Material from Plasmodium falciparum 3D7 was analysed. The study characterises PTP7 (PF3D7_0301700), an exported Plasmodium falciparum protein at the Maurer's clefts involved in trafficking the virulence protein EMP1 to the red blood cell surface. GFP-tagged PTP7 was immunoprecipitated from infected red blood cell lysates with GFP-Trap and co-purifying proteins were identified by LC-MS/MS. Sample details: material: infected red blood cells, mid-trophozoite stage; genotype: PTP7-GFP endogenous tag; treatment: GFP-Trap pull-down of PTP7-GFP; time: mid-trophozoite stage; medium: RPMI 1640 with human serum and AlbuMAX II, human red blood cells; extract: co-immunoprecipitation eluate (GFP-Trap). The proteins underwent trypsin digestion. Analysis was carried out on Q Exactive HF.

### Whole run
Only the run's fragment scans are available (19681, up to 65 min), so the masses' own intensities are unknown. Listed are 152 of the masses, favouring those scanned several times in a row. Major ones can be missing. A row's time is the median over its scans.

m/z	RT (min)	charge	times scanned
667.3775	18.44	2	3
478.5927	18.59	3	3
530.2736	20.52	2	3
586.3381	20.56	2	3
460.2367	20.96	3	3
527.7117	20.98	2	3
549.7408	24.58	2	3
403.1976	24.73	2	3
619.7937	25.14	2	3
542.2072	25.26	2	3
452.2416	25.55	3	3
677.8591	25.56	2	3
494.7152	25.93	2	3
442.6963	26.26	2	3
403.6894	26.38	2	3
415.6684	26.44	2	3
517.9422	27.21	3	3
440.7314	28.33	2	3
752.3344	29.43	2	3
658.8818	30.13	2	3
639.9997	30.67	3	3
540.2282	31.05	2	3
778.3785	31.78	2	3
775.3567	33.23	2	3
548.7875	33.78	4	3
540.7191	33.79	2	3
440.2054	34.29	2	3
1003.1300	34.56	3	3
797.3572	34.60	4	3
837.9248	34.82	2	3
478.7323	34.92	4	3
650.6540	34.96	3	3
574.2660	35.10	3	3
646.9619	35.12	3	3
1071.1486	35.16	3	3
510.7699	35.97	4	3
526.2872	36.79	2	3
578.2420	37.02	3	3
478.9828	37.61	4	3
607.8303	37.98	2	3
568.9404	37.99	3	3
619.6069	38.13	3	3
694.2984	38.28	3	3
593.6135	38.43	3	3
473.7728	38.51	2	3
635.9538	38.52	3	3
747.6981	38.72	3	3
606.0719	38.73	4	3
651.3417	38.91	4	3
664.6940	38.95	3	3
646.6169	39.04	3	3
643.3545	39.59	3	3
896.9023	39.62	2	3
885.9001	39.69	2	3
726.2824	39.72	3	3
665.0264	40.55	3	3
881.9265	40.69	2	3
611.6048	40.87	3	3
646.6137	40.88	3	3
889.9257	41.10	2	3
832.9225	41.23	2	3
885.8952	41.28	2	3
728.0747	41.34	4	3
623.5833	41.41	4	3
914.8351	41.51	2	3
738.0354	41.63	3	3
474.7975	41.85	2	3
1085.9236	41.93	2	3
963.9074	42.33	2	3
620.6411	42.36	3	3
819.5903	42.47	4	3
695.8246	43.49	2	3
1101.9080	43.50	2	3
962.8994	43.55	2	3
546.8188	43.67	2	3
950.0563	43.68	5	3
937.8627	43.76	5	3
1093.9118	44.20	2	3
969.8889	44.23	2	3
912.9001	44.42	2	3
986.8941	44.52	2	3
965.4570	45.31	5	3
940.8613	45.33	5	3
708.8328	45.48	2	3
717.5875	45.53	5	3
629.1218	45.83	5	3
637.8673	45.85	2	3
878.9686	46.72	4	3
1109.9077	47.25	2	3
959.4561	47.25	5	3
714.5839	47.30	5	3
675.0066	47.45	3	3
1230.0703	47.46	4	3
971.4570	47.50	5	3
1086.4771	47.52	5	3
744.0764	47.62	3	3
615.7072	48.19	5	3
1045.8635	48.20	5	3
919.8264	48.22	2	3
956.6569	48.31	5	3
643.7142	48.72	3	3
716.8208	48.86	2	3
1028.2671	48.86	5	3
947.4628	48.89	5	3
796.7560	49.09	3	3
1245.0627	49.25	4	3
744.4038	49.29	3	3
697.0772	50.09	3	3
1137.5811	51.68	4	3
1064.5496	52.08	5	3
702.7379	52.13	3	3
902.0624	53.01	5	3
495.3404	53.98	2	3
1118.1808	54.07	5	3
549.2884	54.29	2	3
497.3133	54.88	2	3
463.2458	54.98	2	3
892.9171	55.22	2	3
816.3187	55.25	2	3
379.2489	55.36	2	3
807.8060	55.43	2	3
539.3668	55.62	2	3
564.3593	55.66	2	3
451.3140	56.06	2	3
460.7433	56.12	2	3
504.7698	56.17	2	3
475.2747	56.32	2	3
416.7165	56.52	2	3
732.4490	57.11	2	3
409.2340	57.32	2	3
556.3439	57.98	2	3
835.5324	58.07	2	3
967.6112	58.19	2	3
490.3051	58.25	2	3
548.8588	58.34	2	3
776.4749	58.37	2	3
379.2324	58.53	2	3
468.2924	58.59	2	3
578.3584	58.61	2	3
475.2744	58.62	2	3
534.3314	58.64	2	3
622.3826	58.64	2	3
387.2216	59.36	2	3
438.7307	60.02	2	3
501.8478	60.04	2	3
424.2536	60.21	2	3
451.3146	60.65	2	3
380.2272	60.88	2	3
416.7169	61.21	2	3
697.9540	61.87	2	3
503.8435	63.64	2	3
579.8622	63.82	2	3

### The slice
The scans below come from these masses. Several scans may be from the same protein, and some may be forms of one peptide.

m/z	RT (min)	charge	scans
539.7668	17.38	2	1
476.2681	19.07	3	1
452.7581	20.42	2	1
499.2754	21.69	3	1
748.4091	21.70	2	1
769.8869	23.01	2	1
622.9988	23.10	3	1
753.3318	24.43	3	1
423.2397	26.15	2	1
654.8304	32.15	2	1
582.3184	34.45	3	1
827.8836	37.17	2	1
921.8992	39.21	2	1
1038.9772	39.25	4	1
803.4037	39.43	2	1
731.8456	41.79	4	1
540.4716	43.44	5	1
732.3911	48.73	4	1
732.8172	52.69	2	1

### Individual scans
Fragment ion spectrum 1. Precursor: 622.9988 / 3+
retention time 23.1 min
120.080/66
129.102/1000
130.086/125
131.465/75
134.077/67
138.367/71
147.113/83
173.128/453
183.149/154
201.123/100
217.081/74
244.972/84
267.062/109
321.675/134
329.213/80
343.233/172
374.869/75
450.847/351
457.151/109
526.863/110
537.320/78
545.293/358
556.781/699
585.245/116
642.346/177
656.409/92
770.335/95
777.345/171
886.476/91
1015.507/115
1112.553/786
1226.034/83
Peak labels: y1-18 (129.102) | y1-17 (130.086) | y1 (147.113) | a2 (173.128) | b2 (201.123) | int(SE) (217.081) | b6(2+) (321.675) | b3 (329.213) | y3 (343.233) | b5 (545.293) | y10(2+) (556.781) | b6 (642.346) | y6 (656.409) | y9 (1015.507) | y10 (1112.553)
First choice: SLKSEPIPEDDKNAPVK
How sure: firm

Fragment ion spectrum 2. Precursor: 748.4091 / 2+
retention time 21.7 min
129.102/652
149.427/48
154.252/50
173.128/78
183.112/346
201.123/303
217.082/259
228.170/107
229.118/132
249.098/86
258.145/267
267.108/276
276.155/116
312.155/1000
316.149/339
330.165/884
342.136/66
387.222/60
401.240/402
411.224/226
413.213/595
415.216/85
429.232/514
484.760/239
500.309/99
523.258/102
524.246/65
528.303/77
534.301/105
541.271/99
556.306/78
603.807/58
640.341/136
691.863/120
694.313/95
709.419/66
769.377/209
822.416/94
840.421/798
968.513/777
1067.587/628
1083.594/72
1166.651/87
Peak labels: y1-18 (129.102) | a2 (173.128) | b2-18 (183.112) | b2 (201.123) | int(SE) (217.082) | int(VK) (228.170) | int(EV) (229.118) | int(HE-18) (249.098) | y2-18 (258.145) | int(HE) (267.108) | y2 (276.155) | b3-18 (312.155) | int(SEV) (316.149) | b3 (330.165) | a4 (401.240) | b4-18 (411.224) | y3 (413.213) | int(SEVV) (415.216) | b4 (429.232) | y8(2+) (484.760) | a5 (500.309) | y4-18 (523.258) | y4-17 (524.246) | b5 (528.303) | y9(2+) (534.301) | y4 (541.271) | y5 (640.341) | y12(2+) (691.863) | b7-18 (709.419) | y6 (769.377) | y7-18 (822.416) | y7 (840.421) | y8 (968.513) | y9 (1067.587) | b10 (1083.594) | y10 (1166.651)
First choice: LSEVVKAEVQHEK
How sure: firm

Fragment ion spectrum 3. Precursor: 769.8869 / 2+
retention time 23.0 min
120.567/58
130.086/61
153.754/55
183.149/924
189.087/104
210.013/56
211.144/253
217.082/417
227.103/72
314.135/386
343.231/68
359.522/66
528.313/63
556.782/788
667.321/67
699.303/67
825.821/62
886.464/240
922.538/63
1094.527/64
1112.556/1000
Compared with scan 1, this peptide measures about 328.22 Da lighter. Recurring here: scan 1's y3, y10 and y10(2+). Shifted by that mass: scan 1's b5 to 217.082 (b2 here), b6 to 314.135 (b3 here).
Peak labels: y1-17 (130.086) | int(PI-28) (183.149) | a2 (189.087) | int(PI) (211.144) | b2 (217.082) | int(EP) (227.103) | b3 (314.135) | y3 (343.231) | y5 (528.313) | y10(2+) (556.782) | y8 (886.464) | y10 (1112.556)
First choice: SEPIPEDDKNAPVK
How sure: good

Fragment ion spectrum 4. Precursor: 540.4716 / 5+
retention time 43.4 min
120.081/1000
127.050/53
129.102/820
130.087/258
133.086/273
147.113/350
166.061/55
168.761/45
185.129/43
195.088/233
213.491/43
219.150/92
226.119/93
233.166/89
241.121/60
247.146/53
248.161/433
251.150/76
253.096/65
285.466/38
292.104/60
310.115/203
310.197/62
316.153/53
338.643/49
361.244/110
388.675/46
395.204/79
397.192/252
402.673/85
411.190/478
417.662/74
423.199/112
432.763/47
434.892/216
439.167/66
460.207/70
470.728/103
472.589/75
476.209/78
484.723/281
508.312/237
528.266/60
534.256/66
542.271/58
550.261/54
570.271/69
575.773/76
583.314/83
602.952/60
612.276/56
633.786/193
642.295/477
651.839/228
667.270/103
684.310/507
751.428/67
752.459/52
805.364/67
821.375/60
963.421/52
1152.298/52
Peak labels: F immonium (120.081) | y1-18 (129.102) | y1-17 (130.087) | y1 (147.113) | b2 (195.088) | int(FV-28) (219.150) | int(FV) (247.146) | y2 (248.161) | y6(3+) (251.150) | int(HD) (253.096) | b3-18 (292.104) | b3 (310.115) | y5-17(2+) (310.197) | int(VTD) (316.153) | y3 (361.244) | a4 (395.204) | b7-17(2+) (402.673) | b7(2+) (411.190) | b4 (423.199) | y7(2+) (432.763) | y11(3+) (434.892) | y12(3+) (472.589) | b8-17(2+) (476.209) | b8(2+) (484.723) | y4 (508.312) | b9(2+) (534.256) | a5 (542.271) | b14(3+) (550.261) | b5 (570.271) | b10-18(2+) (575.773) | y10(2+) (583.314) | b16(3+) (612.276) | b11-17(2+) (633.786) | b11(2+) (642.295) | y11(2+) (651.839) | b6 (684.310) | y6 (751.428) | b7 (821.375)
First choice: HGDLFNHFVTDIHDGELDKFITK
How sure: firm

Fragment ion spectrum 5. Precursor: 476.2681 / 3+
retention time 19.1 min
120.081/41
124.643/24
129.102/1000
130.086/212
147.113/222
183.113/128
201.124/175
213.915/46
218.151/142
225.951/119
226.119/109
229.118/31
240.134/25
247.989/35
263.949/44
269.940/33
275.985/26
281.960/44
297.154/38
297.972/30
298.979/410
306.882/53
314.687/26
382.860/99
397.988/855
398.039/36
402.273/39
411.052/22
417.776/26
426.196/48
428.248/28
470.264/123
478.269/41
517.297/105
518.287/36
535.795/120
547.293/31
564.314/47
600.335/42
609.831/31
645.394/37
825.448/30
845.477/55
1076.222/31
Peak labels: y1-18 (129.102) | y1-17 (130.086) | y1 (147.113) | a2 (201.124) | y2 (218.151) | b2 (229.118) | int(PQA) (297.154) | y6-17(2+) (314.687) | y4 (402.273) | int(PQAE) (426.196) | int(KDAL) (428.248) | parent-18(3+) (470.264) | y9-18(2+) (478.269) | y5 (517.297) | y10(2+) (535.795) | b5-18 (564.314) | y6 (645.394) | y8 (845.477)
First choice: EVKPQAEKDALAK
How sure: firm

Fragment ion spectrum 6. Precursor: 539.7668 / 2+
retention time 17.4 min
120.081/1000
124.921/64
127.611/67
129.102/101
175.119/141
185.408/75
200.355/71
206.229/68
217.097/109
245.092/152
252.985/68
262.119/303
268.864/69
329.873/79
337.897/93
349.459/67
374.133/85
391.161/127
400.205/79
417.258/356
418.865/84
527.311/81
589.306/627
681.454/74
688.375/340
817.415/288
Peak labels: F immonium (120.081) | y1 (175.119) | b2-17 (245.092) | b2 (262.119) | b3-17 (374.133) | b3 (391.161) | y7-18(2+) (400.205) | y3 (417.258) | y5 (589.306) | y6 (688.375) | y7 (817.415)
First choice: FNEVGDKNR
How sure: firm

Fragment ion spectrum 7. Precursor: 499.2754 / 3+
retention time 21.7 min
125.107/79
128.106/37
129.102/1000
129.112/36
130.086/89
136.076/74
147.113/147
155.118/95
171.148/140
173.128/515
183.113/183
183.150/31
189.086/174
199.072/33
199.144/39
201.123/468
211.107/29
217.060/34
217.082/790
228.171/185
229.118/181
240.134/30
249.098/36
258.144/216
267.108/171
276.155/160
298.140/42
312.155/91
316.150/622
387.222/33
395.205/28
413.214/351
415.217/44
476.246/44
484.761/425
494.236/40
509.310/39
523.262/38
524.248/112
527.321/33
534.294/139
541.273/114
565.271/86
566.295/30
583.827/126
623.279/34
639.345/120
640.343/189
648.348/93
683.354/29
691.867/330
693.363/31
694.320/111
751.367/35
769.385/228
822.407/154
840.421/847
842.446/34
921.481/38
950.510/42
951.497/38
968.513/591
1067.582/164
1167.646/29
Same neutral mass as scan 2, at another charge and at about the same time. Shared peaks include scan 2's y5, y6, y7, y8, y8(2+), y9, y9(2+) and y12(2+).
Peak labels: y1-18 (129.102) | y1-17 (130.086) | y1 (147.113) | int(VV-28) (171.148) | a2 (173.128) | b2-18 (183.113) | int(SE-28) (189.086) | int(SE-18) (199.072) | int(VV) (199.144) | b2 (201.123) | int(EV-18) (211.107) | int(SE) (217.082) | int(VK) (228.171) | int(EV) (229.118) | int(HE-18) (249.098) | y2-18 (258.144) | int(HE) (267.108) | y2 (276.155) | int(SEV-18) (298.140) | b3-18 (312.155) | int(SEV) (316.150) | y3-18 (395.205) | y3 (413.214) | int(SEVV) (415.217) | y8-17(2+) (476.246) | y8(2+) (484.761) | int(EVQH) (494.236) | y4-18 (523.262) | y4-17 (524.248) | y9(2+) (534.294) | y4 (541.273) | y10(2+) (583.827) | y11-18(2+) (639.345) | y5 (640.343) | y11(2+) (648.348) | y12-17(2+) (683.354) | y12(2+) (691.867) | y6-18 (751.367) | y6 (769.385) | y7-18 (822.407) | y7 (840.421) | y8-18 (950.510) | y8-17 (951.497) | y8 (968.513) | y9 (1067.582)
First choice: LSEVVKAEVQHEK
How sure: firm

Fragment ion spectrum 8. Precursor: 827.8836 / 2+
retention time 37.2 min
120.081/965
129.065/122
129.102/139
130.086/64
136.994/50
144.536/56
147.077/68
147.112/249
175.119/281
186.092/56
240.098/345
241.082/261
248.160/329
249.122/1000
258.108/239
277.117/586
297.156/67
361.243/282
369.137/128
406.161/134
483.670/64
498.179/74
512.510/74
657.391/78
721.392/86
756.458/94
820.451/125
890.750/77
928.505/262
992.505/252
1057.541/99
Peak labels: F immonium (120.081) | y1-18 (129.102) | y1-17 (130.086) | y1 (147.112) | int(EQ-18) (240.098) | y2 (248.160) | a2 (249.122) | int(EQ) (258.108) | b2 (277.117) | y3 (361.243) | b3 (406.161) | y6-64 (657.391) | y6 (721.392) | y7-64 (756.458) | y7 (820.451) | y9-64 (928.505) | y9 (992.505)
First choice: FEEQEGDVNM[Oxidation]VLTK
How sure: firm

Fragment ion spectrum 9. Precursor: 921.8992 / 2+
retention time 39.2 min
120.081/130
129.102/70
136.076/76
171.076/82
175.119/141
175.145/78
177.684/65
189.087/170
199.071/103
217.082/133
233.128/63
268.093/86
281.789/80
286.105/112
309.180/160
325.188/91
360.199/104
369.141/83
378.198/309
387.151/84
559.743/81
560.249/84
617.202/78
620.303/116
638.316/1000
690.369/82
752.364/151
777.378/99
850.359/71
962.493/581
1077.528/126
Peak labels: no assignments
First choice: unknown

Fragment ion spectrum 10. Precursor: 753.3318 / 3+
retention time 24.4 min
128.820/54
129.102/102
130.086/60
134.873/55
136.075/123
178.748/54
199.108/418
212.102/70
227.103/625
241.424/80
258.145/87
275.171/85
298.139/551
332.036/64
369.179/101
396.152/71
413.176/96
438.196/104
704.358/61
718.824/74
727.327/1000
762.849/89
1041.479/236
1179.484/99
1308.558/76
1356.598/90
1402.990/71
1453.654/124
Peak labels: y1-18 (129.102) | y1-17 (130.086) | Y immonium (136.075) | int(PE-28) (199.108) | int(NP) (212.102) | int(PE) (227.103) | y2-17 (258.145) | y2 (275.171) | int(PEA) (298.139) | int(PEAA) (369.179) | int(PGSGN) (413.176) | y7 (704.358) | y15(2+) (727.327) | y16(2+) (762.849) | y10 (1041.479) | y14 (1356.598) | y15 (1453.654)
First choice: YDPEAASAPGSGNPCHEASAAQK
How sure: good

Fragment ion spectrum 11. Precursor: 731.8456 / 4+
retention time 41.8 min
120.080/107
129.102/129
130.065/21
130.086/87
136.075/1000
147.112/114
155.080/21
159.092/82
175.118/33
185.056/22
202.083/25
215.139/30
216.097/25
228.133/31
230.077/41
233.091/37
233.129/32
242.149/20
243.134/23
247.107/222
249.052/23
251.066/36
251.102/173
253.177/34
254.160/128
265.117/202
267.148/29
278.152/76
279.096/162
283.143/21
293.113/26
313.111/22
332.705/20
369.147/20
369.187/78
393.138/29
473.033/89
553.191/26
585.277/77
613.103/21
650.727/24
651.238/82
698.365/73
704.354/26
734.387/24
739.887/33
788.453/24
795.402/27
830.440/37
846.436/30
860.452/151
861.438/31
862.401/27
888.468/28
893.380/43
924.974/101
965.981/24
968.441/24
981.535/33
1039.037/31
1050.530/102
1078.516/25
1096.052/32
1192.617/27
Peak labels: y1-18 (129.102) | y1-17 (130.086) | Y immonium (136.075) | y1 (147.112) | W immonium (159.092) | int(DN-28) (202.083) | int(LE-28) (215.139) | int(NL) (228.133) | int(DN) (230.077) | int(LQ) (242.149) | int(LE) (243.134) | int(YD-28) (251.102) | a2 (265.117) | y2 (278.152) | int(YD) (279.096) | b2 (293.113) | int(YDN) (393.138) | b4-18 (553.191) | y11(2+) (739.887) | y12-17(2+) (795.402) | y13(2+) (860.452) | y14(2+) (924.974) | y8 (1050.530) | y17(2+) (1096.052)
First choice: EYYDYDNLELQWNKPNRYEIMK
How sure: good

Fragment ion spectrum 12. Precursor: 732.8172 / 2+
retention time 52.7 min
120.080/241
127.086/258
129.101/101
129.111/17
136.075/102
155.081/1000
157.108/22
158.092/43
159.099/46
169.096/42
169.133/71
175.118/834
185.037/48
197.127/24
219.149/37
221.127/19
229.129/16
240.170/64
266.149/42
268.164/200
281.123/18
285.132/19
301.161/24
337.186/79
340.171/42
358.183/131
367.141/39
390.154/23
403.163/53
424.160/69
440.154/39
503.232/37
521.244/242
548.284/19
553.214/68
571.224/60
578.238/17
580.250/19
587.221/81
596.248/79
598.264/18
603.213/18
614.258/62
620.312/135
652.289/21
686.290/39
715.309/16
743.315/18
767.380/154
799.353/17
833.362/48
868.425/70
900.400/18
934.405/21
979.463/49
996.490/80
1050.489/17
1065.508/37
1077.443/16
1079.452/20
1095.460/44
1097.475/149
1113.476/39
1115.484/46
Peak labels: no assignments
First choice: no peptide assigned

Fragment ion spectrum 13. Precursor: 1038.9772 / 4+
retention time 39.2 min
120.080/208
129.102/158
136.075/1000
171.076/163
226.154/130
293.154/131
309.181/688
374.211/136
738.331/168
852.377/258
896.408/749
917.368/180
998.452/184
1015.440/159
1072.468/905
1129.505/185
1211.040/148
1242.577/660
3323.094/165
Peak labels: F immonium (120.080) | y1-18 (129.102) | Y immonium (136.075) | b2 (226.154) | y6 (738.331) | y7 (852.377) | b8 (896.408) | y8 (1015.440) | y9 (1072.468) | y11 (1242.577)
First choice: KPTGSFYDPEKFQGQSETDNYSTTSLGLGYNDAQNYK at M+2
How sure: tentative
Lower-ranked matches: KPTGSFYDPEKFQGQSETDN[Deamidated]YSTTSLGLGYNDAQNYK at M+1 - speculative
Either deamidation, or the instrument picked a heavier isotope.

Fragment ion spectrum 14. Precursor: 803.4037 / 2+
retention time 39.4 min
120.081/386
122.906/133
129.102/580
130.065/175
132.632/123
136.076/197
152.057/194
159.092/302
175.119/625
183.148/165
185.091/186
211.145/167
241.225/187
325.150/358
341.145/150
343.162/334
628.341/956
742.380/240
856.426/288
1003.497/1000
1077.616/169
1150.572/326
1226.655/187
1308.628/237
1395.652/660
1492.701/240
Peak labels: F immonium (120.081) | y1 (175.119) | a2 (183.148) | int(PS) (185.091) | b2 (211.145) | int(NPE) (341.145) | int(PSGT) (343.162) | y5 (628.341) | y6 (742.380) | y7 (856.426) | y8 (1003.497) | y9 (1150.572) | y11 (1308.628) | y12 (1395.652) | y13 (1492.701)
First choice: IPSGTFFNNPENIR
How sure: firm

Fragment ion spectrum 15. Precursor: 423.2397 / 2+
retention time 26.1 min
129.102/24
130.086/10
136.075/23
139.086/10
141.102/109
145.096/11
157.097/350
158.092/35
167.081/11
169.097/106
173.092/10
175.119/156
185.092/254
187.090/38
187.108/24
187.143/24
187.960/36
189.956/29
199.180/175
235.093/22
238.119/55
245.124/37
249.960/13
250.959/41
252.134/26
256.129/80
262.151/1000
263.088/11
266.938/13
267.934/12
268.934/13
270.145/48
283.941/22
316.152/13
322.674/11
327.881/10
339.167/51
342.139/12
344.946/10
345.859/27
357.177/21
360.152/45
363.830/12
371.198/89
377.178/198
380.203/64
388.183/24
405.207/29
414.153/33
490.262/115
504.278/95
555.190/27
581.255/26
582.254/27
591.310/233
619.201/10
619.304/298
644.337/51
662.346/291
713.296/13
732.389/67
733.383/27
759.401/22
Peak labels: y1-17 (158.092) | y1 (175.119) | a2 (199.180) | y3-17 (388.183) | y3 (405.207) | y4 (504.278) | y5 (619.304) | y6 (732.389)
First choice: IIDVTER
How sure: tentative
Lower-ranked matches: ILEIDSR - speculative; LLDLESR - speculative
The evidence is split between these peptides.

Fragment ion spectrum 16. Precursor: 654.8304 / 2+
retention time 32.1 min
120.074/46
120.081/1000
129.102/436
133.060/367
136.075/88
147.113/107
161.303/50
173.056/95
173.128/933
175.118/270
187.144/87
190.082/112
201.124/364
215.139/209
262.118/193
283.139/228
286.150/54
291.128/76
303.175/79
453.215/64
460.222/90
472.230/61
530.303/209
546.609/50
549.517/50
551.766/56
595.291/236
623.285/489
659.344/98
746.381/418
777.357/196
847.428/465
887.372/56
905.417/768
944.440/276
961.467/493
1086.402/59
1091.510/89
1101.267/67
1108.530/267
Peak labels: F immonium (120.081) | a2 (173.128) | y1 (175.118) | b2 (201.124) | int(FN) (262.118) | y2-17 (286.150) | y2 (303.175) | y8-18(2+) (472.230) | y4 (530.303) | y5 (659.344) | y6 (746.381) | y7 (847.428) | y8-17 (944.440) | y8 (961.467) | y9-17 (1091.510) | y9 (1108.530)
First choice: SLFNTSENIQR
How sure: firm

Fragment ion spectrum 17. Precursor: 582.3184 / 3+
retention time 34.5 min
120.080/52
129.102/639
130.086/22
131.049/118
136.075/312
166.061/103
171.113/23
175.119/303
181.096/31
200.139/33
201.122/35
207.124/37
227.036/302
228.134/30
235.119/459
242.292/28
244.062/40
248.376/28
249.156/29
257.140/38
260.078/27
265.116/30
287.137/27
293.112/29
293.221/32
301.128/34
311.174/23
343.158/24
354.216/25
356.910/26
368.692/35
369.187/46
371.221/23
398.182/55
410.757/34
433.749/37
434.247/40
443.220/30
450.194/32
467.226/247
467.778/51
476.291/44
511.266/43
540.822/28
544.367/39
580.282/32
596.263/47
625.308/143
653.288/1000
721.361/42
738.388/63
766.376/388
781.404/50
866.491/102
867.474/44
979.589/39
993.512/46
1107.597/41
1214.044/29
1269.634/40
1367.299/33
Peak labels: Y immonium (136.075) | int(LG) (171.113) | y1 (175.119) | int(LN-28) (200.139) | int(PH-28) (207.124) | int(LN) (228.134) | int(PH) (235.119) | int(EY-28) (265.116) | y2-17 (287.137) | int(EY) (293.112) | int(HY) (301.128) | b5-18(2+) (311.174) | int(PHY) (398.182) | b7(2+) (433.749) | b7(2+) isotope (434.247) | y3-17 (450.194) | y3 (467.226) | b4 (476.291) | int(PHYL) (511.266) | y4 (596.263) | int(PHYLN) (625.308) | y5 (653.288) | y6 (766.376) | b7 (866.491) | b8 (979.589) | y8 (993.512) | y10 (1269.634)
First choice: LKPHYLNILGEYER
How sure: firm

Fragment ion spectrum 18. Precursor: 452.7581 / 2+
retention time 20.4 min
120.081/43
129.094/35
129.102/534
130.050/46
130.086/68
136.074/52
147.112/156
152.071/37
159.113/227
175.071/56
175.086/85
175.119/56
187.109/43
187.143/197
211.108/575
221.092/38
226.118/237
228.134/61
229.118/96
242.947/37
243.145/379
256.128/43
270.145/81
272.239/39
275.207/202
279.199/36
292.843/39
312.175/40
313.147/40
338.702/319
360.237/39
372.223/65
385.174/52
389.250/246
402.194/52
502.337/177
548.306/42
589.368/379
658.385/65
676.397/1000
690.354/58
Peak labels: y1-18 (129.102) | b1 (130.050) | y1-17 (130.086) | y1 (147.112) | int(VS-28) (159.113) | int(SS) (175.071) | int(VS) (187.109) | b2-18 (211.108) | int(IN) (228.134) | b2 (229.118) | int(NK) (243.145) | y2 (275.207) | y6(2+) (338.702) | y3-17 (372.223) | b4-18 (385.174) | y3 (389.250) | int(SSIN) (402.194) | y4 (502.337) | y5 (589.368) | y6-18 (658.385) | y6 (676.397)
First choice: [Acetyl]-SVSSINKK
How sure: firm

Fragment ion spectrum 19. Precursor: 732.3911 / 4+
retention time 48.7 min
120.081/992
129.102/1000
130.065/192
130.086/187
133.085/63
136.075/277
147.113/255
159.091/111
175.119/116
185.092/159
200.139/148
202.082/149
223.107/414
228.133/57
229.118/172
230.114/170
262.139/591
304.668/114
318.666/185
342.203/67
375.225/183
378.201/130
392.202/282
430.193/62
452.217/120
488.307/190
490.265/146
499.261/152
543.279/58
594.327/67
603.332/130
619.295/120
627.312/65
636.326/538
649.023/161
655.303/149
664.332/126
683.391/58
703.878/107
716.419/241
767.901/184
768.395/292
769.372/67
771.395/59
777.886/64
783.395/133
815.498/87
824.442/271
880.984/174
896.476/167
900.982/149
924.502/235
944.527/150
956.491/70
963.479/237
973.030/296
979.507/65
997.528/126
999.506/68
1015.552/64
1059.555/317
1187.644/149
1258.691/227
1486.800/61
Peak labels: F immonium (120.081) | y1-18 (129.102) | y1-17 (130.086) | y1 (147.113) | W immonium (159.091) | int(AK) (200.139) | int(SN) (202.082) | int(NI) (228.133) | int(ID) (229.118) | int(TQ) (230.114) | y2 (262.139) | b5(2+) (318.666) | int(IDI) (342.203) | y3 (375.225) | b6(2+) (392.202) | int(SNID) (430.193) | y4 (488.307) | b8-18(2+) (490.265) | b4 (499.261) | y10(2+) (594.327) | y5 (603.332) | b5-17 (619.295) | b5 (636.326) | y6 (716.419) | b13-17(2+) (769.372) | b13(2+) (777.886) | b6 (783.395) | y7 (815.498) | b7 (896.476) | y16(2+) (900.982) | y8 (944.527) | y17-17(2+) (956.491) | b8-18 (979.507) | b8 (997.528) | y9 (1059.555) | y10 (1187.644) | y11 (1258.691) | y13 (1486.800)
First choice: KPWSHFLTQSNIDIAKDEVIDLIDK at M+1
How sure: firm

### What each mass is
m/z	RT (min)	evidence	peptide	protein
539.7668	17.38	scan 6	FNEVGDKNR	Protein disulfide-isomerase (C0H4Y6)
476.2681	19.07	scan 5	EVKPQAEKDALAK	Ring-exported protein 1 (Q8I2G1)
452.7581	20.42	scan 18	[Acetyl]-SVSSINKK	non-specific serine/threonine protein kinase (Q8IIR9)
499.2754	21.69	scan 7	LSEVVKAEVQHEK	Mitochondrial acidic protein MAM33, putative (Q8ILB6)
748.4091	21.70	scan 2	LSEVVKAEVQHEK	Mitochondrial acidic protein MAM33, putative (Q8ILB6)
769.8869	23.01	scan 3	SEPIPEDDKNAPVK	Protein disulfide-isomerase (C0H4Y6)
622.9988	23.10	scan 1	SLKSEPIPEDDKNAPVK	Protein disulfide-isomerase (C0H4Y6)
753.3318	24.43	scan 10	YDPEAASAPGSGNPCHEASAAQK	-
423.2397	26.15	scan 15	IIDVTER (uncertain)	-
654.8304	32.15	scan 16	SLFNTSENIQR	EMP1-trafficking protein (Q8IBF1)
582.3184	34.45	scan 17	LKPHYLNILGEYER	non-specific serine/threonine protein kinase (Q8IIR9)
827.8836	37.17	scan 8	FEEQEGDVNM[Oxidation]VLTK	Mitochondrial acidic protein MAM33, putative (Q8ILB6)
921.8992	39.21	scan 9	unlabelled	-
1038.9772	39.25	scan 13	KPTGSFYDPEKFQGQSETDNYSTTSLGLGYNDAQNYK at M+2 (uncertain)	EMP1-trafficking protein (Q8IBF1), if the peptide is right
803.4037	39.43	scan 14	IPSGTFFNNPENIR	EMP1-trafficking protein (Q8IBF1)
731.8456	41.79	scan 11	EYYDYDNLELQWNKPNRYEIMK	non-specific serine/threonine protein kinase (Q8IIR9)
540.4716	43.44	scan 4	HGDLFNHFVTDIHDGELDKFITK	Protein disulfide-isomerase (C0H4Y6)
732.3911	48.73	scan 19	KPWSHFLTQSNIDIAKDEVIDLIDK at M+1	non-specific serine/threonine protein kinase (Q8IIR9)
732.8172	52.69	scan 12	unlabelled	-

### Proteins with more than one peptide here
- Scans 1, 3, 4 and 6: 4 peptides of Protein disulfide-isomerase (PF3D7_0827900, C0H4Y6). These scans cover residues 25-47, 176-184 and 341-357 of its 483 residues.
- Scans 2, 7 and 8: 2 peptides of Mitochondrial acidic protein MAM33, putative (PF3D7_1434800, Q8ILB6). These scans cover residues 69-81 and 101-114 of its 252 residues.
- Scans 11, 17, 18 and 19: 4 peptides of non-specific serine/threonine protein kinase (PF3D7_1108400, Q8IIR9). These scans cover residues 2-9, 26-47 and 269-307 of its 335 residues.
- Scans 14 and 16: 2 peptides of EMP1-trafficking protein (PF3D7_0731100, Q8IBF1). These scans cover residues 305-315 and 398-411 of its 890 residues. Scan 13 may belong here too.